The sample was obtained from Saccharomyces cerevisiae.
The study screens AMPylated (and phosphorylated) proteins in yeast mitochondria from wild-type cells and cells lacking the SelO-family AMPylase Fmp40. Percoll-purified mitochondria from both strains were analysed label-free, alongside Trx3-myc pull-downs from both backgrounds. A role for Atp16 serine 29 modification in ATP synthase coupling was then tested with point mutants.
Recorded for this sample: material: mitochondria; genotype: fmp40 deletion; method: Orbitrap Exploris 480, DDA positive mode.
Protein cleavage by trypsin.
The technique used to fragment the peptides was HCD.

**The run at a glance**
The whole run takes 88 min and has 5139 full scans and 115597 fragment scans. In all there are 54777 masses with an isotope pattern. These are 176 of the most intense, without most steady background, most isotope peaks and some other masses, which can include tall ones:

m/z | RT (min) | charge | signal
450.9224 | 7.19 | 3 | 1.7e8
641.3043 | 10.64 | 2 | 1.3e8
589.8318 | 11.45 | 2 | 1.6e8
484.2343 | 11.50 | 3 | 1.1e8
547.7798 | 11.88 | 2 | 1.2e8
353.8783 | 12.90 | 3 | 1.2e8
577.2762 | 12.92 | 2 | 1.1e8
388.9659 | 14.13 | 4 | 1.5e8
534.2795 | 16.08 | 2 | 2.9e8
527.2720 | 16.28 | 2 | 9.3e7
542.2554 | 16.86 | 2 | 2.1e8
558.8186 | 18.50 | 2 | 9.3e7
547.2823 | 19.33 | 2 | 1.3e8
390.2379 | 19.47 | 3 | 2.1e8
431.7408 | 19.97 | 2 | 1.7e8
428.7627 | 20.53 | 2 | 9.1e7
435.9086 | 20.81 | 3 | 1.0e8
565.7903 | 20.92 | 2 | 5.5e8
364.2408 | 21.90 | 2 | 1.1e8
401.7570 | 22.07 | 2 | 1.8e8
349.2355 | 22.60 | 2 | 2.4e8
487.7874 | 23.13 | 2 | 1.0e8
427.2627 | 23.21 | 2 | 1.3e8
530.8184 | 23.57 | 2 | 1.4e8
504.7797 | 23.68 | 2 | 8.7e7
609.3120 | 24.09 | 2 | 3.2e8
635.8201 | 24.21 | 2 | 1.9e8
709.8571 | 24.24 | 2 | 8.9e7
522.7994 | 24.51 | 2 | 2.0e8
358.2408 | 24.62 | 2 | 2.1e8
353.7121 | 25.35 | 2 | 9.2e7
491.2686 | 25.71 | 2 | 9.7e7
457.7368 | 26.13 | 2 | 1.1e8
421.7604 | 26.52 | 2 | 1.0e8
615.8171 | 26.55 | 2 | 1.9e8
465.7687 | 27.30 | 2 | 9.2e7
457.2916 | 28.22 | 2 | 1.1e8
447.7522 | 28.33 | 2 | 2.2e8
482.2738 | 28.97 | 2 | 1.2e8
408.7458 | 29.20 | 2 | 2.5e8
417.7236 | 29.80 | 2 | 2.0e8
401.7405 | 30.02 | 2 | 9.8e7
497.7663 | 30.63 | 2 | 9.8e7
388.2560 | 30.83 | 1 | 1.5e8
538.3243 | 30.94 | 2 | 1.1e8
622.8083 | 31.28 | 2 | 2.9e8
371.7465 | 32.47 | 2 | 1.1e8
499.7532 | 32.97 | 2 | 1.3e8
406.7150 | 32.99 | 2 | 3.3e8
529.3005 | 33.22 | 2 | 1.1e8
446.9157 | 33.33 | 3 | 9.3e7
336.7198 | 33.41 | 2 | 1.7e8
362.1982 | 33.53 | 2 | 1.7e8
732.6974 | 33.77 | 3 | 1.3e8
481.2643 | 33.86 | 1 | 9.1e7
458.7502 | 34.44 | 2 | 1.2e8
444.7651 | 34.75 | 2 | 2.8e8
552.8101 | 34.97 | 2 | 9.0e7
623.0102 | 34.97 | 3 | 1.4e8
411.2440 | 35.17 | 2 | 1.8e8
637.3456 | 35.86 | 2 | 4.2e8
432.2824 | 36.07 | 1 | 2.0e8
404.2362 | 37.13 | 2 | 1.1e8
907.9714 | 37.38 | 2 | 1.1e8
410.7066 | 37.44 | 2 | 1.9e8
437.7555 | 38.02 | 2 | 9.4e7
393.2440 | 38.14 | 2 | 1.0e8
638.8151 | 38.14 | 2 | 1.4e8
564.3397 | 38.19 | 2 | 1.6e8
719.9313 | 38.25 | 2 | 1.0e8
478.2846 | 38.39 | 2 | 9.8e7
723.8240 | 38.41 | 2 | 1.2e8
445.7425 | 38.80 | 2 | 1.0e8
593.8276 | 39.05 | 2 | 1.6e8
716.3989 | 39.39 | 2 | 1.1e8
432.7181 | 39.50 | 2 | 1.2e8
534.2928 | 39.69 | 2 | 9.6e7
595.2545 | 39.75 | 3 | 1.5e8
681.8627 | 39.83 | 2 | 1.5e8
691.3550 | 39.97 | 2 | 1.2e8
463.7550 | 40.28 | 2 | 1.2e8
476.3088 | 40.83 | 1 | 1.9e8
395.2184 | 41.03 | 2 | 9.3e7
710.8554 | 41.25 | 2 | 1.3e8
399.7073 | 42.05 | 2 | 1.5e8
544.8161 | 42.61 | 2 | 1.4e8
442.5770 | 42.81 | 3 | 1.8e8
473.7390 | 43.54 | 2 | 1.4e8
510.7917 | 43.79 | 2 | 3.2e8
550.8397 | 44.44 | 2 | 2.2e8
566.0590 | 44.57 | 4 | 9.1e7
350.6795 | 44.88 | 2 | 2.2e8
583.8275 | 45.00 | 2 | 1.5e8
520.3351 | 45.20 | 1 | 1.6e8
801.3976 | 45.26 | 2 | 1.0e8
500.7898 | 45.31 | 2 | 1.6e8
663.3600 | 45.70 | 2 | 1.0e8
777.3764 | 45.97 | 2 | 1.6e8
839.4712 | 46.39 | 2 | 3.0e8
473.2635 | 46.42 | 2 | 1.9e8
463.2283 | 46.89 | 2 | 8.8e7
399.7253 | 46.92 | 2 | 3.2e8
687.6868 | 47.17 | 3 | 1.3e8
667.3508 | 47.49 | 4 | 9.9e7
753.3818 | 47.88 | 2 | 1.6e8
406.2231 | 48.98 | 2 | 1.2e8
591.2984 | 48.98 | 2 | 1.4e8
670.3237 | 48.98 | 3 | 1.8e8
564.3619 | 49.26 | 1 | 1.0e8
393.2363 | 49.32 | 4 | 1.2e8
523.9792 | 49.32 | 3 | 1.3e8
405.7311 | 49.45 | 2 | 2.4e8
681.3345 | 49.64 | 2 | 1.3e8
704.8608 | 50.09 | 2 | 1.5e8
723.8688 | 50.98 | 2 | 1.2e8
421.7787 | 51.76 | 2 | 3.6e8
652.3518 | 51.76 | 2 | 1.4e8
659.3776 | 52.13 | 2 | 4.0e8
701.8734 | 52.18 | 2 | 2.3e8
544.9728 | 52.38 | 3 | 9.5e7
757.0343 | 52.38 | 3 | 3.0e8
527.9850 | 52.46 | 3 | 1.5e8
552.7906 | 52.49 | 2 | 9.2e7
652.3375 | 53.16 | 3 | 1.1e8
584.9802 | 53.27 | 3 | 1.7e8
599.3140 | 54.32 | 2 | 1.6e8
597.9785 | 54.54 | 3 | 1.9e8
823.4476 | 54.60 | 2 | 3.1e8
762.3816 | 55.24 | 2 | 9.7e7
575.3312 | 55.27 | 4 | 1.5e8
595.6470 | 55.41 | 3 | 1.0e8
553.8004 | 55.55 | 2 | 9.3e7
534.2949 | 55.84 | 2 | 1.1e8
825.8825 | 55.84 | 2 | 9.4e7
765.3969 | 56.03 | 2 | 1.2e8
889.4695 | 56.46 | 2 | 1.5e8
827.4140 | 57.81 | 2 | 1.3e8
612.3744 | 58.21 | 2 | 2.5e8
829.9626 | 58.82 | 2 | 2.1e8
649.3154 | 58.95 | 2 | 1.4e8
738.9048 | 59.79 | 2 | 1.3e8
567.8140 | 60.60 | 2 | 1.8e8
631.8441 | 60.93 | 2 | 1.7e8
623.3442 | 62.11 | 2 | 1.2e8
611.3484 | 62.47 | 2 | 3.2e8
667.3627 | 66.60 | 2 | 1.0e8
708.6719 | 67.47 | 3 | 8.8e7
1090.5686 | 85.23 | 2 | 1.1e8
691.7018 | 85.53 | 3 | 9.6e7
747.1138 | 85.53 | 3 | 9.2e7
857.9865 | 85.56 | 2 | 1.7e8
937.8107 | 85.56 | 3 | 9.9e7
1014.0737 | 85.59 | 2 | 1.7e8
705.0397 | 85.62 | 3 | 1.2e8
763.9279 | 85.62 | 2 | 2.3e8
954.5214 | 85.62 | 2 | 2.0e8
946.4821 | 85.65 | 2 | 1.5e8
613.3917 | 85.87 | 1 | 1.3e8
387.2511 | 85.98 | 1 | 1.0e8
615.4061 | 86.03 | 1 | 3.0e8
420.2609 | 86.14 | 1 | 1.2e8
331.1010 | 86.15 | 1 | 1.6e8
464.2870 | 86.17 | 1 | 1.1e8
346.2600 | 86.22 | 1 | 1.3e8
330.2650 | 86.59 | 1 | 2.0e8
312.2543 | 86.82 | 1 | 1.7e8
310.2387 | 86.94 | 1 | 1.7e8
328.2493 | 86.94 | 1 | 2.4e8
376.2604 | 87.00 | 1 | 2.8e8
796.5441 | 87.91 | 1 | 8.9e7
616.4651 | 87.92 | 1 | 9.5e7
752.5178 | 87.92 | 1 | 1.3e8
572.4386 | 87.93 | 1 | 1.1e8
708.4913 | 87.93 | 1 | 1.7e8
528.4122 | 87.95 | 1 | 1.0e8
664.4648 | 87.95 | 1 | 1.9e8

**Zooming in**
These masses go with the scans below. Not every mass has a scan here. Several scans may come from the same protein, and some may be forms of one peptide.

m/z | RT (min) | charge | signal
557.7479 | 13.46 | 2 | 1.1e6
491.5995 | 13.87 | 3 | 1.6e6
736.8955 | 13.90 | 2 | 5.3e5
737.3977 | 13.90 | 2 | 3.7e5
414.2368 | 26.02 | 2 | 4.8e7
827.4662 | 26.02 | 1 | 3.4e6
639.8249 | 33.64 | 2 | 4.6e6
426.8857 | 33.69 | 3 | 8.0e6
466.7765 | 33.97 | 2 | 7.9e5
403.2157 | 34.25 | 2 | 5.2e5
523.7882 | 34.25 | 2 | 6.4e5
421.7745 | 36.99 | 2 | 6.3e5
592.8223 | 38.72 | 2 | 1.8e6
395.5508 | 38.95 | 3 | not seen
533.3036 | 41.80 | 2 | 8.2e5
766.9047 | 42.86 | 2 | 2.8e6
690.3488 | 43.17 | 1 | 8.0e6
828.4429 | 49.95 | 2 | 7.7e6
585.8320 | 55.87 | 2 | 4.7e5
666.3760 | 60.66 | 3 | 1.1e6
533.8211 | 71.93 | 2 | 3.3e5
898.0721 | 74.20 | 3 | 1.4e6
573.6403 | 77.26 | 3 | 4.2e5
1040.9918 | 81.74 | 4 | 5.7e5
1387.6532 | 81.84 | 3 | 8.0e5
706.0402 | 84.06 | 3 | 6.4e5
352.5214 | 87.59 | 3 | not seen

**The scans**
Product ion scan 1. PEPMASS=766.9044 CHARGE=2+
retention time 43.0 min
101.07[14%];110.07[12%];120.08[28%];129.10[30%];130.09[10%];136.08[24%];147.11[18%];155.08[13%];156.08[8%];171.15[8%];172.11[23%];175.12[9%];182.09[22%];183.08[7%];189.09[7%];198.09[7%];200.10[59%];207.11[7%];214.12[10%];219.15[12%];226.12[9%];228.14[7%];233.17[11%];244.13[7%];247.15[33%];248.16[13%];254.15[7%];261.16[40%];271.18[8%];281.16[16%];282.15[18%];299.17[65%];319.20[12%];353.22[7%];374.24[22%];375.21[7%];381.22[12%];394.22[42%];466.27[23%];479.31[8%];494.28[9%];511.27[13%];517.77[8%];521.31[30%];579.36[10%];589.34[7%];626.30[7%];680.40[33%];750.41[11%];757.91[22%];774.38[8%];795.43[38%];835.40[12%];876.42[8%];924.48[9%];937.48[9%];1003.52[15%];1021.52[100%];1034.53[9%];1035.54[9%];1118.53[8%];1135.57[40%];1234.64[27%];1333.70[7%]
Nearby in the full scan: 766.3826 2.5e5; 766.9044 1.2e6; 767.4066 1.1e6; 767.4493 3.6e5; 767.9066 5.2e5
Rank 1: unknown

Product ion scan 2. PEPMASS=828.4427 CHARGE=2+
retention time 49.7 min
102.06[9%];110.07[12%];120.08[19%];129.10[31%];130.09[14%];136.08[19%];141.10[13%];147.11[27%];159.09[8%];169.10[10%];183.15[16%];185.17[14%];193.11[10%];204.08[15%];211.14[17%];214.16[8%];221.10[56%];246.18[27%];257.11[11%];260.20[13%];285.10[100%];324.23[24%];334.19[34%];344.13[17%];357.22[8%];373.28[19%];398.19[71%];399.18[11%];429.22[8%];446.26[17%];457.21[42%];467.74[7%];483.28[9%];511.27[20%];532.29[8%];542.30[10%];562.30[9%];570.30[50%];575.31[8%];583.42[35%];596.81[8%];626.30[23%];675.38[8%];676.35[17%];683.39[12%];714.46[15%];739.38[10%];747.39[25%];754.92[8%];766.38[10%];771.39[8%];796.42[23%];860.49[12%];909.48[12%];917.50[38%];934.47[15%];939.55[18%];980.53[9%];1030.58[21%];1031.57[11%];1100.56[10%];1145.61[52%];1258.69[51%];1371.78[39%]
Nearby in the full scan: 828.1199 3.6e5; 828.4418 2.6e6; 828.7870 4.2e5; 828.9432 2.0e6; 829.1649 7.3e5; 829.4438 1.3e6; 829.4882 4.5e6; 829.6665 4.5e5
Rank 1: M(+15.99)HLIDLGIATEAEVK [99%]
Assignments: 102.06 (imm E); 110.07 (imm H); 129.10 (y1-H2O); 130.09 (y1-NH3); 147.11 (y1); 221.10 (b2-CH4SO); 246.18 (y2); 257.11 (a2); 285.10 (b2); 334.19 (b3-CH4SO); 357.22 (y3-H2O); 398.19 (b3); 446.26 (y4); 483.28 (a4); 511.27 (b4); 532.29 (b10-H2O++); 562.30 (b5-CH4SO); 575.31 (y5); 596.81 (b11-H2O++); 626.30 (b5); 675.38 (b6-CH4SO); 676.35 (y6); 739.38 (b6); 747.39 (y7); 754.92 (y14++); 917.50 (y9); 980.53 (b9); 1030.58 (y10); 1145.61 (y11); 1258.69 (y12); 1371.78 (y13)

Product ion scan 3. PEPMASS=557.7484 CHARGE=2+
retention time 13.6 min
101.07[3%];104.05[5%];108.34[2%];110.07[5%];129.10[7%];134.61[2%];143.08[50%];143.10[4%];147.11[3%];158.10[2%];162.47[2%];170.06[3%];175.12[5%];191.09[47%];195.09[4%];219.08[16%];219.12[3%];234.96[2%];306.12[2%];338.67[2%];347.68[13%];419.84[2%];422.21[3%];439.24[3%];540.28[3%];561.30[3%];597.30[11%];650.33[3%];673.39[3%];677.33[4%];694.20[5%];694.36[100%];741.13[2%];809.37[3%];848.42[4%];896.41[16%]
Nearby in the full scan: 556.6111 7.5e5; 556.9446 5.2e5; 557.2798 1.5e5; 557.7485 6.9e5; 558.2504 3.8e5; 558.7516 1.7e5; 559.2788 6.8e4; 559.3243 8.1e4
Rank 1: SMSDPGTTYR [99%]
Assignments: 104.05 (imm M); 158.10 (y1-NH3); 175.12 (y1); 191.09 (a2); 219.08 (b2); 306.12 (b3); 338.67 (y6-H2O++); 347.68 (y6++); 439.24 (y3); 540.28 (y4); 597.30 (y5); 677.33 (y6-NH3); 694.36 (y6); 896.41 (y8)

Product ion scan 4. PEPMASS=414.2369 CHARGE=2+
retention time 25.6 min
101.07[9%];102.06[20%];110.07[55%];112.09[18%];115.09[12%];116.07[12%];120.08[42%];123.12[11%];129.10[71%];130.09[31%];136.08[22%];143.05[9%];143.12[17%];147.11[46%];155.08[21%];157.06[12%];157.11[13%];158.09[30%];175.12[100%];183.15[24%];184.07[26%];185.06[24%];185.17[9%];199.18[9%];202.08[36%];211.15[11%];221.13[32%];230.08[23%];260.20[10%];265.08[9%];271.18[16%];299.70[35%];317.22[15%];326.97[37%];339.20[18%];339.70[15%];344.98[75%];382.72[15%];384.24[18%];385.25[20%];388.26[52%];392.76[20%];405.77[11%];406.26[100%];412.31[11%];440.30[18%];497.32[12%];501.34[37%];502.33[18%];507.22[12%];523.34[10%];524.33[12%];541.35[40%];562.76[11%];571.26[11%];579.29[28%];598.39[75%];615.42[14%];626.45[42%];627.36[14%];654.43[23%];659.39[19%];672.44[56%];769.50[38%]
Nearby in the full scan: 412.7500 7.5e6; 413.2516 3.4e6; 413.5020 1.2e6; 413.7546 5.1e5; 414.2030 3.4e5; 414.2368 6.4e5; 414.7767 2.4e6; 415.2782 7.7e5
Rank 1: NDPIAGLK [99%]
Assignments: 129.10 (y1-H2O); 130.09 (y1-NH3); 147.11 (y1); 202.08 (a2); 230.08 (b2); 260.20 (y2); 299.70 (y6++); 317.22 (y3); 339.20 (int. PIAG); 388.26 (y4); 501.34 (y5); 598.39 (y6)

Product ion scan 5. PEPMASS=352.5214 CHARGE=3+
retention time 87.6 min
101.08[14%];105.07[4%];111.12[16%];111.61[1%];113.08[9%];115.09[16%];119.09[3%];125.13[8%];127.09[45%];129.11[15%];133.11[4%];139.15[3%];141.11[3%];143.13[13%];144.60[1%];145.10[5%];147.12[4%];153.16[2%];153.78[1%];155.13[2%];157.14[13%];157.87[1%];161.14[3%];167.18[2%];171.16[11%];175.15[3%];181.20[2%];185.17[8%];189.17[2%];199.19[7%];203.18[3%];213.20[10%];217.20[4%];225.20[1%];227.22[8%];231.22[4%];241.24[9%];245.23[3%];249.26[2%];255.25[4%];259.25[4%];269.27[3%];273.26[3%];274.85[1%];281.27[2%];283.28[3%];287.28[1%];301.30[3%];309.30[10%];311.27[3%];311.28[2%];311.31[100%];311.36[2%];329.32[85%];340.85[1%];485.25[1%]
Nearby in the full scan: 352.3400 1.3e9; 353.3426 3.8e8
Rank 1: not identified

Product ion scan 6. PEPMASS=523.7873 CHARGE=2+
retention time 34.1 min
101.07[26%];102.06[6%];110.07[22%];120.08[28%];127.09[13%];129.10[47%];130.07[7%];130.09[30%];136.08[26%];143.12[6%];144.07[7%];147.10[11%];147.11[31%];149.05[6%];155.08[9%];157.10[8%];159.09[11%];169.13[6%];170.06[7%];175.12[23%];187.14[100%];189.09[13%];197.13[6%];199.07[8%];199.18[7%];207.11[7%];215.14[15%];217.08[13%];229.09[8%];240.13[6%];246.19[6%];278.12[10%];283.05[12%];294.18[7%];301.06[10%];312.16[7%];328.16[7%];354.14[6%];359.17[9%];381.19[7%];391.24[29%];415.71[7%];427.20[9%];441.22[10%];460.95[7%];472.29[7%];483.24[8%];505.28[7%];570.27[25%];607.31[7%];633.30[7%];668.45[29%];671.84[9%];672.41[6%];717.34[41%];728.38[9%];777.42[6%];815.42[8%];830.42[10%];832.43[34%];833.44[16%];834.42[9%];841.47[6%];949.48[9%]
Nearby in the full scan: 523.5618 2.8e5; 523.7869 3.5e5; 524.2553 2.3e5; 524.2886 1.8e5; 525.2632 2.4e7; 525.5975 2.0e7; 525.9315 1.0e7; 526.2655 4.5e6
Rank 1: TINNVNPFK [99%]
Assignments: 120.08 (imm F); 129.10 (y1-H2O); 130.09 (y1-NH3); 147.11 (y1); 187.14 (a2); 197.13 (b2-H2O); 215.14 (b2); 294.18 (y2); 312.16 (b3-NH3); 391.24 (y3); 505.28 (y4); 815.42 (y7-NH3); 832.43 (y7)

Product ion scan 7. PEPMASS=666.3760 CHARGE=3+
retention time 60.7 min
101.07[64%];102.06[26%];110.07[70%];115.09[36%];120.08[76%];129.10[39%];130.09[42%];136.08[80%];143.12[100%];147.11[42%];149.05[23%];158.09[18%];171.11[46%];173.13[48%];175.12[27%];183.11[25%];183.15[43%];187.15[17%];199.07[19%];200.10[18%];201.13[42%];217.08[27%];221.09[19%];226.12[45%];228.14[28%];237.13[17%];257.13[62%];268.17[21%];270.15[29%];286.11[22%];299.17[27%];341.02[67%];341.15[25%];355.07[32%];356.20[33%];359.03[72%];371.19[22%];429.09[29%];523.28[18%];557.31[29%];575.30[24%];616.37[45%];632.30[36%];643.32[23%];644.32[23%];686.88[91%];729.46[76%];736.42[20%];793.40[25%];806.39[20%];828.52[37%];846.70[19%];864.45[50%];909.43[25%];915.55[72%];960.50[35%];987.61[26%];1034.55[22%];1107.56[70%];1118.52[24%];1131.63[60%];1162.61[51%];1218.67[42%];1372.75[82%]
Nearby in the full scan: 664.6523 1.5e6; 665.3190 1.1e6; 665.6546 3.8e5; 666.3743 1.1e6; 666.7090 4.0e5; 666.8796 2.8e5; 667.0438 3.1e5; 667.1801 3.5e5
Rank 1: GIVGAQVPLGAGLAFAHQYK [90%]
Assignments: 101.07 (imm Q); 110.07 (imm H); 120.08 (imm F); 129.10 (y1-H2O); 130.09 (y1-NH3); 136.08 (imm Y); 143.12 (a2); 147.11 (y1); 171.11 (b2); 228.14 (int. VGA); 257.13 (int. GAQ); 268.17 (int. PLG); 299.17 (int. AQV); 356.20 (int. VGAQ); 575.30 (y4); 686.88 (y13++); 736.42 (y14++); 793.40 (y6); 864.45 (y7); 960.50 (y8-NH3); 1034.55 (y9); 1162.61 (y11); 1372.75 (y13)

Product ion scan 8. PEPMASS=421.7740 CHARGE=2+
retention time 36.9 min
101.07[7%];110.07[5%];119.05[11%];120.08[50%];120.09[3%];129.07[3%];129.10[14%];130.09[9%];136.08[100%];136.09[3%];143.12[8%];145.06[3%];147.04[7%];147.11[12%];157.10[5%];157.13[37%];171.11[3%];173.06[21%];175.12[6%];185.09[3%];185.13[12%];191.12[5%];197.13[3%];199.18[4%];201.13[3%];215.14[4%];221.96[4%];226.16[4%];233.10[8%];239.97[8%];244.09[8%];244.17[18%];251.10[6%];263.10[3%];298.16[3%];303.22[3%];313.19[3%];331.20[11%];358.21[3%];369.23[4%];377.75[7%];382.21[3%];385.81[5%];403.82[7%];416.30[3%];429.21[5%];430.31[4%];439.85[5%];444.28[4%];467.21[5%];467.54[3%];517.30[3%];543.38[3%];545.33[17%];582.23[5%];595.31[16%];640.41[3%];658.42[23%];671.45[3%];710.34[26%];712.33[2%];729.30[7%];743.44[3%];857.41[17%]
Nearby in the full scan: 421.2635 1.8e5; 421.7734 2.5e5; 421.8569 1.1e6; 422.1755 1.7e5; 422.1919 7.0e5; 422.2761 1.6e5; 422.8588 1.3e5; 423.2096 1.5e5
Rank 1: ALITLSPK [99%]
Assignments: 129.10 (y1-H2O); 130.09 (y1-NH3); 147.11 (y1); 157.13 (a2); 185.13 (b2); 226.16 (y2-H2O); 244.17 (y2); 313.19 (y3-H2O); 331.20 (y3); 444.28 (y4); 545.33 (y5); 640.41 (y6-H2O); 658.42 (y6)

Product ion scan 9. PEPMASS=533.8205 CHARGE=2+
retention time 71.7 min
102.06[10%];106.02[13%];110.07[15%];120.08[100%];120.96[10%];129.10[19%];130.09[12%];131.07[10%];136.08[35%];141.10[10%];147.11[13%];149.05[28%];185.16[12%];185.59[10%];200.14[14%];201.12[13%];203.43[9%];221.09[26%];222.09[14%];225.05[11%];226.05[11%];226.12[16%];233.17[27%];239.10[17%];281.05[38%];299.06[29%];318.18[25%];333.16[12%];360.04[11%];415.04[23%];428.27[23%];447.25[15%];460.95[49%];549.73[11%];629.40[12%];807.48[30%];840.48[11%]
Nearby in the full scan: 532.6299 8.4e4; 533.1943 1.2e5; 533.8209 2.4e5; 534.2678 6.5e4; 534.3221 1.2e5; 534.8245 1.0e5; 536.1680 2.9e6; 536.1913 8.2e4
Rank 1: no peptide assigned

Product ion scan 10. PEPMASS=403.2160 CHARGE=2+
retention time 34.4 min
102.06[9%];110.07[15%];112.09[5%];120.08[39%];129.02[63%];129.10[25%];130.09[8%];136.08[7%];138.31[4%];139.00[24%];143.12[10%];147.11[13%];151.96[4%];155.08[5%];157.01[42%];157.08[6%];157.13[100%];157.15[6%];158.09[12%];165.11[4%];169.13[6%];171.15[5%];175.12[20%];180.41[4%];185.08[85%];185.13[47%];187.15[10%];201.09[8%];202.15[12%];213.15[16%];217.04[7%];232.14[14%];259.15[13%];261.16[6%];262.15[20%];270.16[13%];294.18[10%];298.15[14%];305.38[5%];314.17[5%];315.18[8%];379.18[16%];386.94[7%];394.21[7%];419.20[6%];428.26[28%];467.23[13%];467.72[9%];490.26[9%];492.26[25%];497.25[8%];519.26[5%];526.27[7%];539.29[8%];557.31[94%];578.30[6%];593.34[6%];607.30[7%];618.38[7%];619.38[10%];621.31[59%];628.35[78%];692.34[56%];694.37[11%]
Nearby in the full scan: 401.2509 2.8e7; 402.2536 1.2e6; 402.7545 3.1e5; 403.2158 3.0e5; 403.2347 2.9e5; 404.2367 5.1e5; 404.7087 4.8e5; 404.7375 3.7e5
Rank 1: LAELM(+15.99)GR [99%]
Assignments: 102.06 (imm E); 112.09 (imm R-NH3); 157.13 (a2); 158.09 (y1-NH3); 175.12 (y1); 185.13 (b2); 232.14 (y2); 314.17 (b3); 315.18 (y3-CH4SO); 379.18 (y3); 428.26 (y4-CH4SO); 492.26 (y4); 557.31 (y5-CH4SO); 621.31 (y5); 628.35 (y6-CH4SO); 692.34 (y6)

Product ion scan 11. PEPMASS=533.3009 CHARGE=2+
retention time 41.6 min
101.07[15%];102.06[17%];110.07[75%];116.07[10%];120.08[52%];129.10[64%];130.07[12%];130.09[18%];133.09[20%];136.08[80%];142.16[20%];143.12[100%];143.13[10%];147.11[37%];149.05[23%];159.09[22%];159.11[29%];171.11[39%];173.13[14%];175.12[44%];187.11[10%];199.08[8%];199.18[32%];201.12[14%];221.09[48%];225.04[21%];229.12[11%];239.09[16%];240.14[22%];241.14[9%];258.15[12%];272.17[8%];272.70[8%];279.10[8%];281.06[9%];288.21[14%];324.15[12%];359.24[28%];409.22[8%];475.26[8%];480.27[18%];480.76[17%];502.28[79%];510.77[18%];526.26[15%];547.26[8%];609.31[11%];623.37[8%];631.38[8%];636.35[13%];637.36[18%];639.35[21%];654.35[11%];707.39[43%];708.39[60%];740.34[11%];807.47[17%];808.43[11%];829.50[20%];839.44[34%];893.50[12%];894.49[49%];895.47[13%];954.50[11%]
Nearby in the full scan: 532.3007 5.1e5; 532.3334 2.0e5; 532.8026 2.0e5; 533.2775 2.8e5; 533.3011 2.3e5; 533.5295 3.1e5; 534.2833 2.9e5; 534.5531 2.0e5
Rank 1: no peptide assigned

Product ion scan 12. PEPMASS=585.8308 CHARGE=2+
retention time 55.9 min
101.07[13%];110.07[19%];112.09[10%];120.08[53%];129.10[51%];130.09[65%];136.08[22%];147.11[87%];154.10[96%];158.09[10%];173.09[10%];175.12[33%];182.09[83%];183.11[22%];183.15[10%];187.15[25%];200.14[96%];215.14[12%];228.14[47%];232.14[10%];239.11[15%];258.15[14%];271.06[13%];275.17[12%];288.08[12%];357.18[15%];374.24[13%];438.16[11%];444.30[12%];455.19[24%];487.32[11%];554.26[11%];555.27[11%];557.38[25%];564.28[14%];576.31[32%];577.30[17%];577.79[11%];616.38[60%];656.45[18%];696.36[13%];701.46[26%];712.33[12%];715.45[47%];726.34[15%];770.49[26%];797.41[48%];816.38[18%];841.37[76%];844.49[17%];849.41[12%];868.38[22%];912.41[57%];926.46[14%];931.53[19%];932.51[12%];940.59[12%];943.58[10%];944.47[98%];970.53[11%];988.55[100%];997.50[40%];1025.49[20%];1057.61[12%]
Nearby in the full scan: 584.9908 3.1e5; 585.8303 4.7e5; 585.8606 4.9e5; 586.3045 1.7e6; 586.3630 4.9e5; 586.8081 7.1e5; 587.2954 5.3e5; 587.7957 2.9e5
Rank 1: none found

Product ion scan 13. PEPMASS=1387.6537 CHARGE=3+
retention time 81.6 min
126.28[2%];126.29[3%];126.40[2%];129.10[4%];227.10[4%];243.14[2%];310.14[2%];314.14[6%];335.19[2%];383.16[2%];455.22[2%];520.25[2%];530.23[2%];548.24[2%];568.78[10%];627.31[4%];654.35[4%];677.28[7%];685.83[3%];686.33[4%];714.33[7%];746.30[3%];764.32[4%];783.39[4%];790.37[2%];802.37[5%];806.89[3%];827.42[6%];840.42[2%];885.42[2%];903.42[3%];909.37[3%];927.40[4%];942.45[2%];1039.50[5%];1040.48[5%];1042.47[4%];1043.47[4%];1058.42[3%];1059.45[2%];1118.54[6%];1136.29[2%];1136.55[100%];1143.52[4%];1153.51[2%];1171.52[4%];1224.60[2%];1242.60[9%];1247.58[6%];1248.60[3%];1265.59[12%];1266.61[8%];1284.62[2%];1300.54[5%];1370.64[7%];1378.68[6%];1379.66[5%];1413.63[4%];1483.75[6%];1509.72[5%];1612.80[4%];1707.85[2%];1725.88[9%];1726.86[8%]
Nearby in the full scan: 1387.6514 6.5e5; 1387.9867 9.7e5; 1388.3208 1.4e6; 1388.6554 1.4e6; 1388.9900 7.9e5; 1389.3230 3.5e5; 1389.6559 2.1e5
Rank 1: KAPEDIEGSDTVQIELPESSFESYMLEPPDLSYETSK [99%]
Assignments: 129.10 (y1-H2O); 227.10 (int. PE); 243.14 (int. IE); 310.14 (int. PPD); 314.14 (int. PES); 335.19 (y3); 455.22 (b9-H2O++); 520.25 (y9++); 548.24 (int. PESSF); 568.78 (y10++); 627.31 (y5); 654.35 (b6); 677.28 (int. PESSFE); 685.83 (b13++); 686.33 (b13++ iso1); 714.33 (y6); 783.39 (b7); 806.89 (b15++); 827.42 (y7); 840.42 (b8); 942.45 (y8); 1039.50 (y9); 1042.47 (b10); 1043.47 (b10 iso1); 1118.54 (y10-H2O); 1136.55 (y10); 1143.52 (b11); 1242.60 (b12); 1247.58 (y11-H2O); 1265.59 (y11); 1370.64 (b13); 1378.68 (y12); 1483.75 (b14); 1509.72 (y13); 1612.80 (b15); 1707.85 (b16-H2O); 1725.88 (b16)

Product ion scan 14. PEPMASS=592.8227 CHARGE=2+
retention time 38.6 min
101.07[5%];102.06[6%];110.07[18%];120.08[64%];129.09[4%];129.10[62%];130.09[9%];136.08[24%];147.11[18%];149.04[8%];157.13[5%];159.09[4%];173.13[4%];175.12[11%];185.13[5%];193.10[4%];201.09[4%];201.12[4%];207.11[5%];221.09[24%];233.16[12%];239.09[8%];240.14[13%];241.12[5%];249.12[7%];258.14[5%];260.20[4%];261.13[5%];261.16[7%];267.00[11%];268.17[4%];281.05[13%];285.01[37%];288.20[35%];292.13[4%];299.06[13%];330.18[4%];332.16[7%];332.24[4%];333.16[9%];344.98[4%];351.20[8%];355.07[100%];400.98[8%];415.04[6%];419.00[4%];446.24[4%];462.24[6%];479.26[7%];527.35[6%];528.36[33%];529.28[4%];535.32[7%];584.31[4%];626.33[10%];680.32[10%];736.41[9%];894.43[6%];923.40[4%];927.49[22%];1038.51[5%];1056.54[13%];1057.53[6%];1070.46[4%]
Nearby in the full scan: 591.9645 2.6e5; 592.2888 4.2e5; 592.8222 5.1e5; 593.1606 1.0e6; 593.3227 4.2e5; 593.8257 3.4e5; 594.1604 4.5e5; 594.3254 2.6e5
Rank 1: KETSLFQGFK [99%]
Assignments: 101.07 (imm Q); 102.06 (imm E); 120.08 (imm F); 129.10 (y1-H2O); 130.09 (y1-NH3); 147.11 (y1); 240.14 (b2-H2O); 241.12 (b2-NH3); 258.14 (b2); 351.20 (y3); 446.24 (b8++); 462.24 (y4-NH3); 479.26 (y4); 584.31 (p-NH3++); 626.33 (y5); 927.49 (y8); 1038.51 (b9); 1056.54 (y9)

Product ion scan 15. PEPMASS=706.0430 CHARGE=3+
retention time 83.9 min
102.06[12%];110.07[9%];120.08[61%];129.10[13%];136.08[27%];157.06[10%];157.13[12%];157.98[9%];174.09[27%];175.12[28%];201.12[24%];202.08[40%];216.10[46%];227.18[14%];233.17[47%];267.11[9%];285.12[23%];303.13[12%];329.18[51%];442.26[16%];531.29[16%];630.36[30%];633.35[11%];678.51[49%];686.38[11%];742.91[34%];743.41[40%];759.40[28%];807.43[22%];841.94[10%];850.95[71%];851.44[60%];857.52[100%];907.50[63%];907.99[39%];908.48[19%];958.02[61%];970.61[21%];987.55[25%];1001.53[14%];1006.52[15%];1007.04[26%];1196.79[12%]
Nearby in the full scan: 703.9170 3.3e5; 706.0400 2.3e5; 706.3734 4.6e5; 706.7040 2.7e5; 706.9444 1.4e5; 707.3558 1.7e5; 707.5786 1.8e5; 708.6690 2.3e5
Rank 1: NSTLSEIRDIEVEVENLR [90%]
Assignments: 102.06 (imm E); 174.09 (a2); 175.12 (y1); 202.08 (b2); 285.12 (b3-H2O); 303.13 (b3); 531.29 (y4); 630.36 (y5); 686.38 (y11++); 742.91 (y12++); 743.41 (y12++ iso1); 759.40 (y6); 807.43 (y13++); 841.94 (y14-H2O++); 850.95 (y14++); 907.50 (y15++); 958.02 (y16++); 1001.53 (y17++)

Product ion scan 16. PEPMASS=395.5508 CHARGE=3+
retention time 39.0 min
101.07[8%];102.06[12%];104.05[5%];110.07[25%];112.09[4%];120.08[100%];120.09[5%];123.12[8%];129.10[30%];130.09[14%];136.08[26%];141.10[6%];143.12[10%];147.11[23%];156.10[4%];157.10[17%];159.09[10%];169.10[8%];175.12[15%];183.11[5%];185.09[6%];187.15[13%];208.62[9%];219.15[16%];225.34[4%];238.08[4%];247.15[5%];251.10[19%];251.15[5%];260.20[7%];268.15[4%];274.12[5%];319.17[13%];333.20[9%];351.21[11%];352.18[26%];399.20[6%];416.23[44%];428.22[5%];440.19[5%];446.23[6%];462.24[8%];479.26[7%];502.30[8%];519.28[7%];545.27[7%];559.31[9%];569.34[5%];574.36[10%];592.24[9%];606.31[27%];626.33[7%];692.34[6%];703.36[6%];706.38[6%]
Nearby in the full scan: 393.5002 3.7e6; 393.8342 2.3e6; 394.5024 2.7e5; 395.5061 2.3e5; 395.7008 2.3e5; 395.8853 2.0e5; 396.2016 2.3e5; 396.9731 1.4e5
The same neutral mass as scan 14, at another charge and at about the same time. The peaks in common include that scan's y1, y3, y4 and y5.
Rank 1: KETSLFQGFK [99%]
Assignments: 101.07 (imm Q); 102.06 (imm E); 120.08 (imm F); 129.10 (y1-H2O); 130.09 (y1-NH3); 147.11 (y1); 333.20 (y3-H2O); 351.21 (y3); 428.22 (b4-H2O); 446.23 (b4); 462.24 (y4-NH3); 479.26 (y4); 559.31 (b5); 626.33 (y5); 706.38 (b6)

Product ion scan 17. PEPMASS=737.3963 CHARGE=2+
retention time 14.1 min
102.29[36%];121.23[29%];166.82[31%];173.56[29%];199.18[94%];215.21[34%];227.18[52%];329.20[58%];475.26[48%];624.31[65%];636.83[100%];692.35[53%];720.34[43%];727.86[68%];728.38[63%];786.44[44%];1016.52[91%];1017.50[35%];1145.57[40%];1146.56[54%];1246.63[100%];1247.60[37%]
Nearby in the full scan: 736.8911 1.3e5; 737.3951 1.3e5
Rank 1: LLTEGGENENLRK with an M+1 precursor [60%]
Assignments: 199.18 (a2); 227.18 (b2); 728.38 (p-NH3++); 1016.52 (y9); 1145.57 (y10); 1146.56 (y10 iso1); 1246.63 (y11)

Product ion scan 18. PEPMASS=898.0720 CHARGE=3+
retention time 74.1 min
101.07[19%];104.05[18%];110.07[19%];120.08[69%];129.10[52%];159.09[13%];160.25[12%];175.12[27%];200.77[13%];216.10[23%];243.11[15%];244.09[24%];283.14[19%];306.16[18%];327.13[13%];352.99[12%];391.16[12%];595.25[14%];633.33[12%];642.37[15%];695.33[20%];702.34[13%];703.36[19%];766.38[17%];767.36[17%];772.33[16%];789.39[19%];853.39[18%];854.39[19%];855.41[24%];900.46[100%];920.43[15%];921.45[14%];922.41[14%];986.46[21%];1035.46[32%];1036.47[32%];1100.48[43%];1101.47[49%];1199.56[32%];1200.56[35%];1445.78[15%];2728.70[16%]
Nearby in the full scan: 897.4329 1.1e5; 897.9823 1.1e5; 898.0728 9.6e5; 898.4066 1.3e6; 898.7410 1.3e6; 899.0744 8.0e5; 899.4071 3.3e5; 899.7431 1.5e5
Rank 1: unassigned

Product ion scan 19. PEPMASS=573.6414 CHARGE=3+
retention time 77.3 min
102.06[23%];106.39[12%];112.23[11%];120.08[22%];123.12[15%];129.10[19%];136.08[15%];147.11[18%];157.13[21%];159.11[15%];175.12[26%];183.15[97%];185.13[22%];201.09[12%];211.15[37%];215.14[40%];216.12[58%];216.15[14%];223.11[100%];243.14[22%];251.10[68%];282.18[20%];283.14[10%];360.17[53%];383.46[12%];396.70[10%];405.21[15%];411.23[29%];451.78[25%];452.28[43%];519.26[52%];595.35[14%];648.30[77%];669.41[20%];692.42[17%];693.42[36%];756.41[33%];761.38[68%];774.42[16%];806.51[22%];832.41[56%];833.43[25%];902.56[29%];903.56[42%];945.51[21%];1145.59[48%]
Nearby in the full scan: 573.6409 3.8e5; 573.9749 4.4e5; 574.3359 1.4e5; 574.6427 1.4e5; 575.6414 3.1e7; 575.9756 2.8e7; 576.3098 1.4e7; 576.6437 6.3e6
Rank 1: SYLPIAELAIENTER [99%]
Assignments: 102.06 (imm E); 136.08 (imm Y); 157.13 (int. IA-CO); 175.12 (y1); 183.15 (int. LP-CO); 185.13 (int. IA); 201.09 (int. AE); 211.15 (int. LP); 215.14 (int. EL-CO); 223.11 (a2); 243.14 (int. EL); 251.10 (b2); 282.18 (int. PIA); 405.21 (y3); 411.23 (int. PIAE); 519.26 (y4); 595.35 (int. PIAELA); 648.30 (y5); 761.38 (y6); 774.42 (b7); 945.51 (y8); 1145.59 (y10)

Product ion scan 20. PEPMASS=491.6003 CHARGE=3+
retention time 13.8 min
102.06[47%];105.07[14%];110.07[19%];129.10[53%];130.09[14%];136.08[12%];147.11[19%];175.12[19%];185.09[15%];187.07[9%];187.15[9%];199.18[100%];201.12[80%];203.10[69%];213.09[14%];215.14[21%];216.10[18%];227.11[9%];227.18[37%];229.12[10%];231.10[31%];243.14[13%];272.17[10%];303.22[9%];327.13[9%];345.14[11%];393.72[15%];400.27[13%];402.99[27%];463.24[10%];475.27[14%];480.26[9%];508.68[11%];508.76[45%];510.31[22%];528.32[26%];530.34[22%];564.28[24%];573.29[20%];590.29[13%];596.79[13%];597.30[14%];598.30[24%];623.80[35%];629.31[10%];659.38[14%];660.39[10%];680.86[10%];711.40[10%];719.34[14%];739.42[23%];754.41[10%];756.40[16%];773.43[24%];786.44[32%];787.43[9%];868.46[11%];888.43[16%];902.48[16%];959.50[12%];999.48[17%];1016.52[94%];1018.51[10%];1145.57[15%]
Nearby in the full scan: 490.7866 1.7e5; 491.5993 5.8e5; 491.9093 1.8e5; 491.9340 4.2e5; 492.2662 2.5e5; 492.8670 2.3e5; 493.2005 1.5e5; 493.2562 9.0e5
Rank 1: LLTEGGENENLRK [90%]
Assignments: 102.06 (imm E); 129.10 (y1-H2O); 130.09 (y1-NH3); 147.11 (y1); 199.18 (a2); 227.18 (b2); 303.22 (y2); 345.14 (int. TEGG); 480.26 (y8++); 508.76 (y9++); 530.34 (y4); 564.28 (y10-H2O++); 573.29 (y10++); 623.80 (y11++); 659.38 (y5); 756.40 (y6-NH3); 773.43 (y6); 902.48 (y7); 959.50 (y8); 999.48 (y9-NH3); 1016.52 (y9); 1145.57 (y10)

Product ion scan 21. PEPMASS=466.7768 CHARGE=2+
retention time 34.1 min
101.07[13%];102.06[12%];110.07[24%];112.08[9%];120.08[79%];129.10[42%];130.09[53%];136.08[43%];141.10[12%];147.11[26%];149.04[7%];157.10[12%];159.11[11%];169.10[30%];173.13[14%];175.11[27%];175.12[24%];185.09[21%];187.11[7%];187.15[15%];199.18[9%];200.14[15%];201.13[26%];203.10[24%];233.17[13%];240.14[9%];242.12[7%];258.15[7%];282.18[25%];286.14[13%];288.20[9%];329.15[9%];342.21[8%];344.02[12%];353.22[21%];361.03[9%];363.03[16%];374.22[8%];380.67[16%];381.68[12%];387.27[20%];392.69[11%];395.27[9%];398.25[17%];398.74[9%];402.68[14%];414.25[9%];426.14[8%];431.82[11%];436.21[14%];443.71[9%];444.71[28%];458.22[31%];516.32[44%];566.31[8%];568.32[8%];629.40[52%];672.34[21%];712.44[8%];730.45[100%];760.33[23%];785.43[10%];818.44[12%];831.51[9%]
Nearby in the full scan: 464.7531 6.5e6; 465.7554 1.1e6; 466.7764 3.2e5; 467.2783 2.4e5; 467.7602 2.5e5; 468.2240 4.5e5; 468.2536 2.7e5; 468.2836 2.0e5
Rank 1: TTTLEVLR [99%]
Assignments: 102.06 (imm E); 175.11 (a2); 175.12 (y1); 185.09 (b2-H2O); 203.10 (b2); 286.14 (b3-H2O); 288.20 (y2); 387.27 (y3); 516.32 (y4); 629.40 (y5); 712.44 (y6-H2O); 730.45 (y6); 831.51 (y7)

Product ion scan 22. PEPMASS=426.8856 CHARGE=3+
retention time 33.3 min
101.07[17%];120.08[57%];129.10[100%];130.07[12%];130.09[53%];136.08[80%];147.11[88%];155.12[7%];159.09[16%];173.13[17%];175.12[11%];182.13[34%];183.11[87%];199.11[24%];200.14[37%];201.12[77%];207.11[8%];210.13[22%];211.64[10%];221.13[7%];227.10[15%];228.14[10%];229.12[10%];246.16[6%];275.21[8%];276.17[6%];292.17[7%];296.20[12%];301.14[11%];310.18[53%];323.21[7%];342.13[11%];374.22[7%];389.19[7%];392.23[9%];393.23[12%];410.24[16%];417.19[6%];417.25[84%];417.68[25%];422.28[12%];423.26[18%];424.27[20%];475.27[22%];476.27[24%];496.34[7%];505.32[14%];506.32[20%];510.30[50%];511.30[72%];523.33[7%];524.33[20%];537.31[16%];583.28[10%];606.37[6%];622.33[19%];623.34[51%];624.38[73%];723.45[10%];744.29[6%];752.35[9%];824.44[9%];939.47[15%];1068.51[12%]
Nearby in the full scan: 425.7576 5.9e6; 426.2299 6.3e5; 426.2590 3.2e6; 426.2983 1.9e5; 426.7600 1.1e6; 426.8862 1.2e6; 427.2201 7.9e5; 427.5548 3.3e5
Rank 1: IPEDTWDFKK [99%]
Assignments: 120.08 (imm F); 129.10 (y1-H2O); 130.09 (y1-NH3); 147.11 (y1); 159.09 (imm W); 211.64 (y3++); 275.21 (y2); 389.19 (y9+++); 422.28 (y3); 537.31 (y4); 583.28 (y9++); 824.44 (y6); 939.47 (y7); 1068.51 (y8)

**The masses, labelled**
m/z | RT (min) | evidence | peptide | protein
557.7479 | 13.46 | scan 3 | SMSDPGTTYR | PDA1
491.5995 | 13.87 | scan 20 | LLTEGGENENLRK | MDV1
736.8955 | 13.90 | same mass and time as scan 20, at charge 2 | LLTEGGENENLRK | MDV1
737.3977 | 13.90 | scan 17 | LLTEGGENENLRK with an M+1 precursor (uncertain) | MDV1, if the peptide is right
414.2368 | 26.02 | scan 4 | NDPIAGLK | PDA1
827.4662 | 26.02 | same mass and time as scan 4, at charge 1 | NDPIAGLK | PDA1
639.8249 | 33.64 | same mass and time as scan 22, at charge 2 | IPEDTWDFKK | PDA1
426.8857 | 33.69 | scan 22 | IPEDTWDFKK | PDA1
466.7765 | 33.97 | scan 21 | TTTLEVLR | YMC2
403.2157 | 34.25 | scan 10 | LAELM(+15.99)GR | PDA1
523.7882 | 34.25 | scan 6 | TINNVNPFK | ISA1
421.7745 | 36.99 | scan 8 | ALITLSPK | ISA1
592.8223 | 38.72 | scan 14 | KETSLFQGFK | MDV1
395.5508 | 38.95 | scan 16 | KETSLFQGFK | MDV1
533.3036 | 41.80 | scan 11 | not assigned | -
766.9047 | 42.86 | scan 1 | not assigned | -
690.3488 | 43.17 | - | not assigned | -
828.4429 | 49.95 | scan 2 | M(+15.99)HLIDLGIATEAEVK | PDA1
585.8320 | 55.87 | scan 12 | not assigned | -
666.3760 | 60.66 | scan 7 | GIVGAQVPLGAGLAFAHQYK | PDA1
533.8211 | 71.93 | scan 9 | not assigned | -
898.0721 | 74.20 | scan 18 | not assigned | -
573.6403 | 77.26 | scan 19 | SYLPIAELAIENTER | MDV1
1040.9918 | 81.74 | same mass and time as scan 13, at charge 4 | KAPEDIEGSDTVQIELPESSFESYMLEPPDLSYETSK | PDA1
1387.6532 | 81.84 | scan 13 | KAPEDIEGSDTVQIELPESSFESYMLEPPDLSYETSK | PDA1
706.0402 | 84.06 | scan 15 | NSTLSEIRDIEVEVENLR | MDV1
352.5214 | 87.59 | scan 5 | not assigned | -

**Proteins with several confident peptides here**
- Scans 2, 3, 4, 7, 10, 13 and 22: 7 peptides of Pyruvate dehydrogenase E1 component subunit alpha, mitochondrial (PDA1, P16387). These scans cover residues 42-78, 155-161, 185-204, 313-322, 334-356 and 404-413 of its 420 residues.
- Scans 6 and 8: 2 peptides of Iron-sulfur assembly protein 1 (ISA1, Q07821). These scans cover residues 35-43 and 145-152 of its 250 residues.
- Scans 14, 15, 16, 19 and 20: 4 peptides of Mitochondrial division protein 1 (MDV1, P47025). These scans cover residues 127-139, 144-168 and 245-262 of its 714 residues. Scan 17 may belong here too.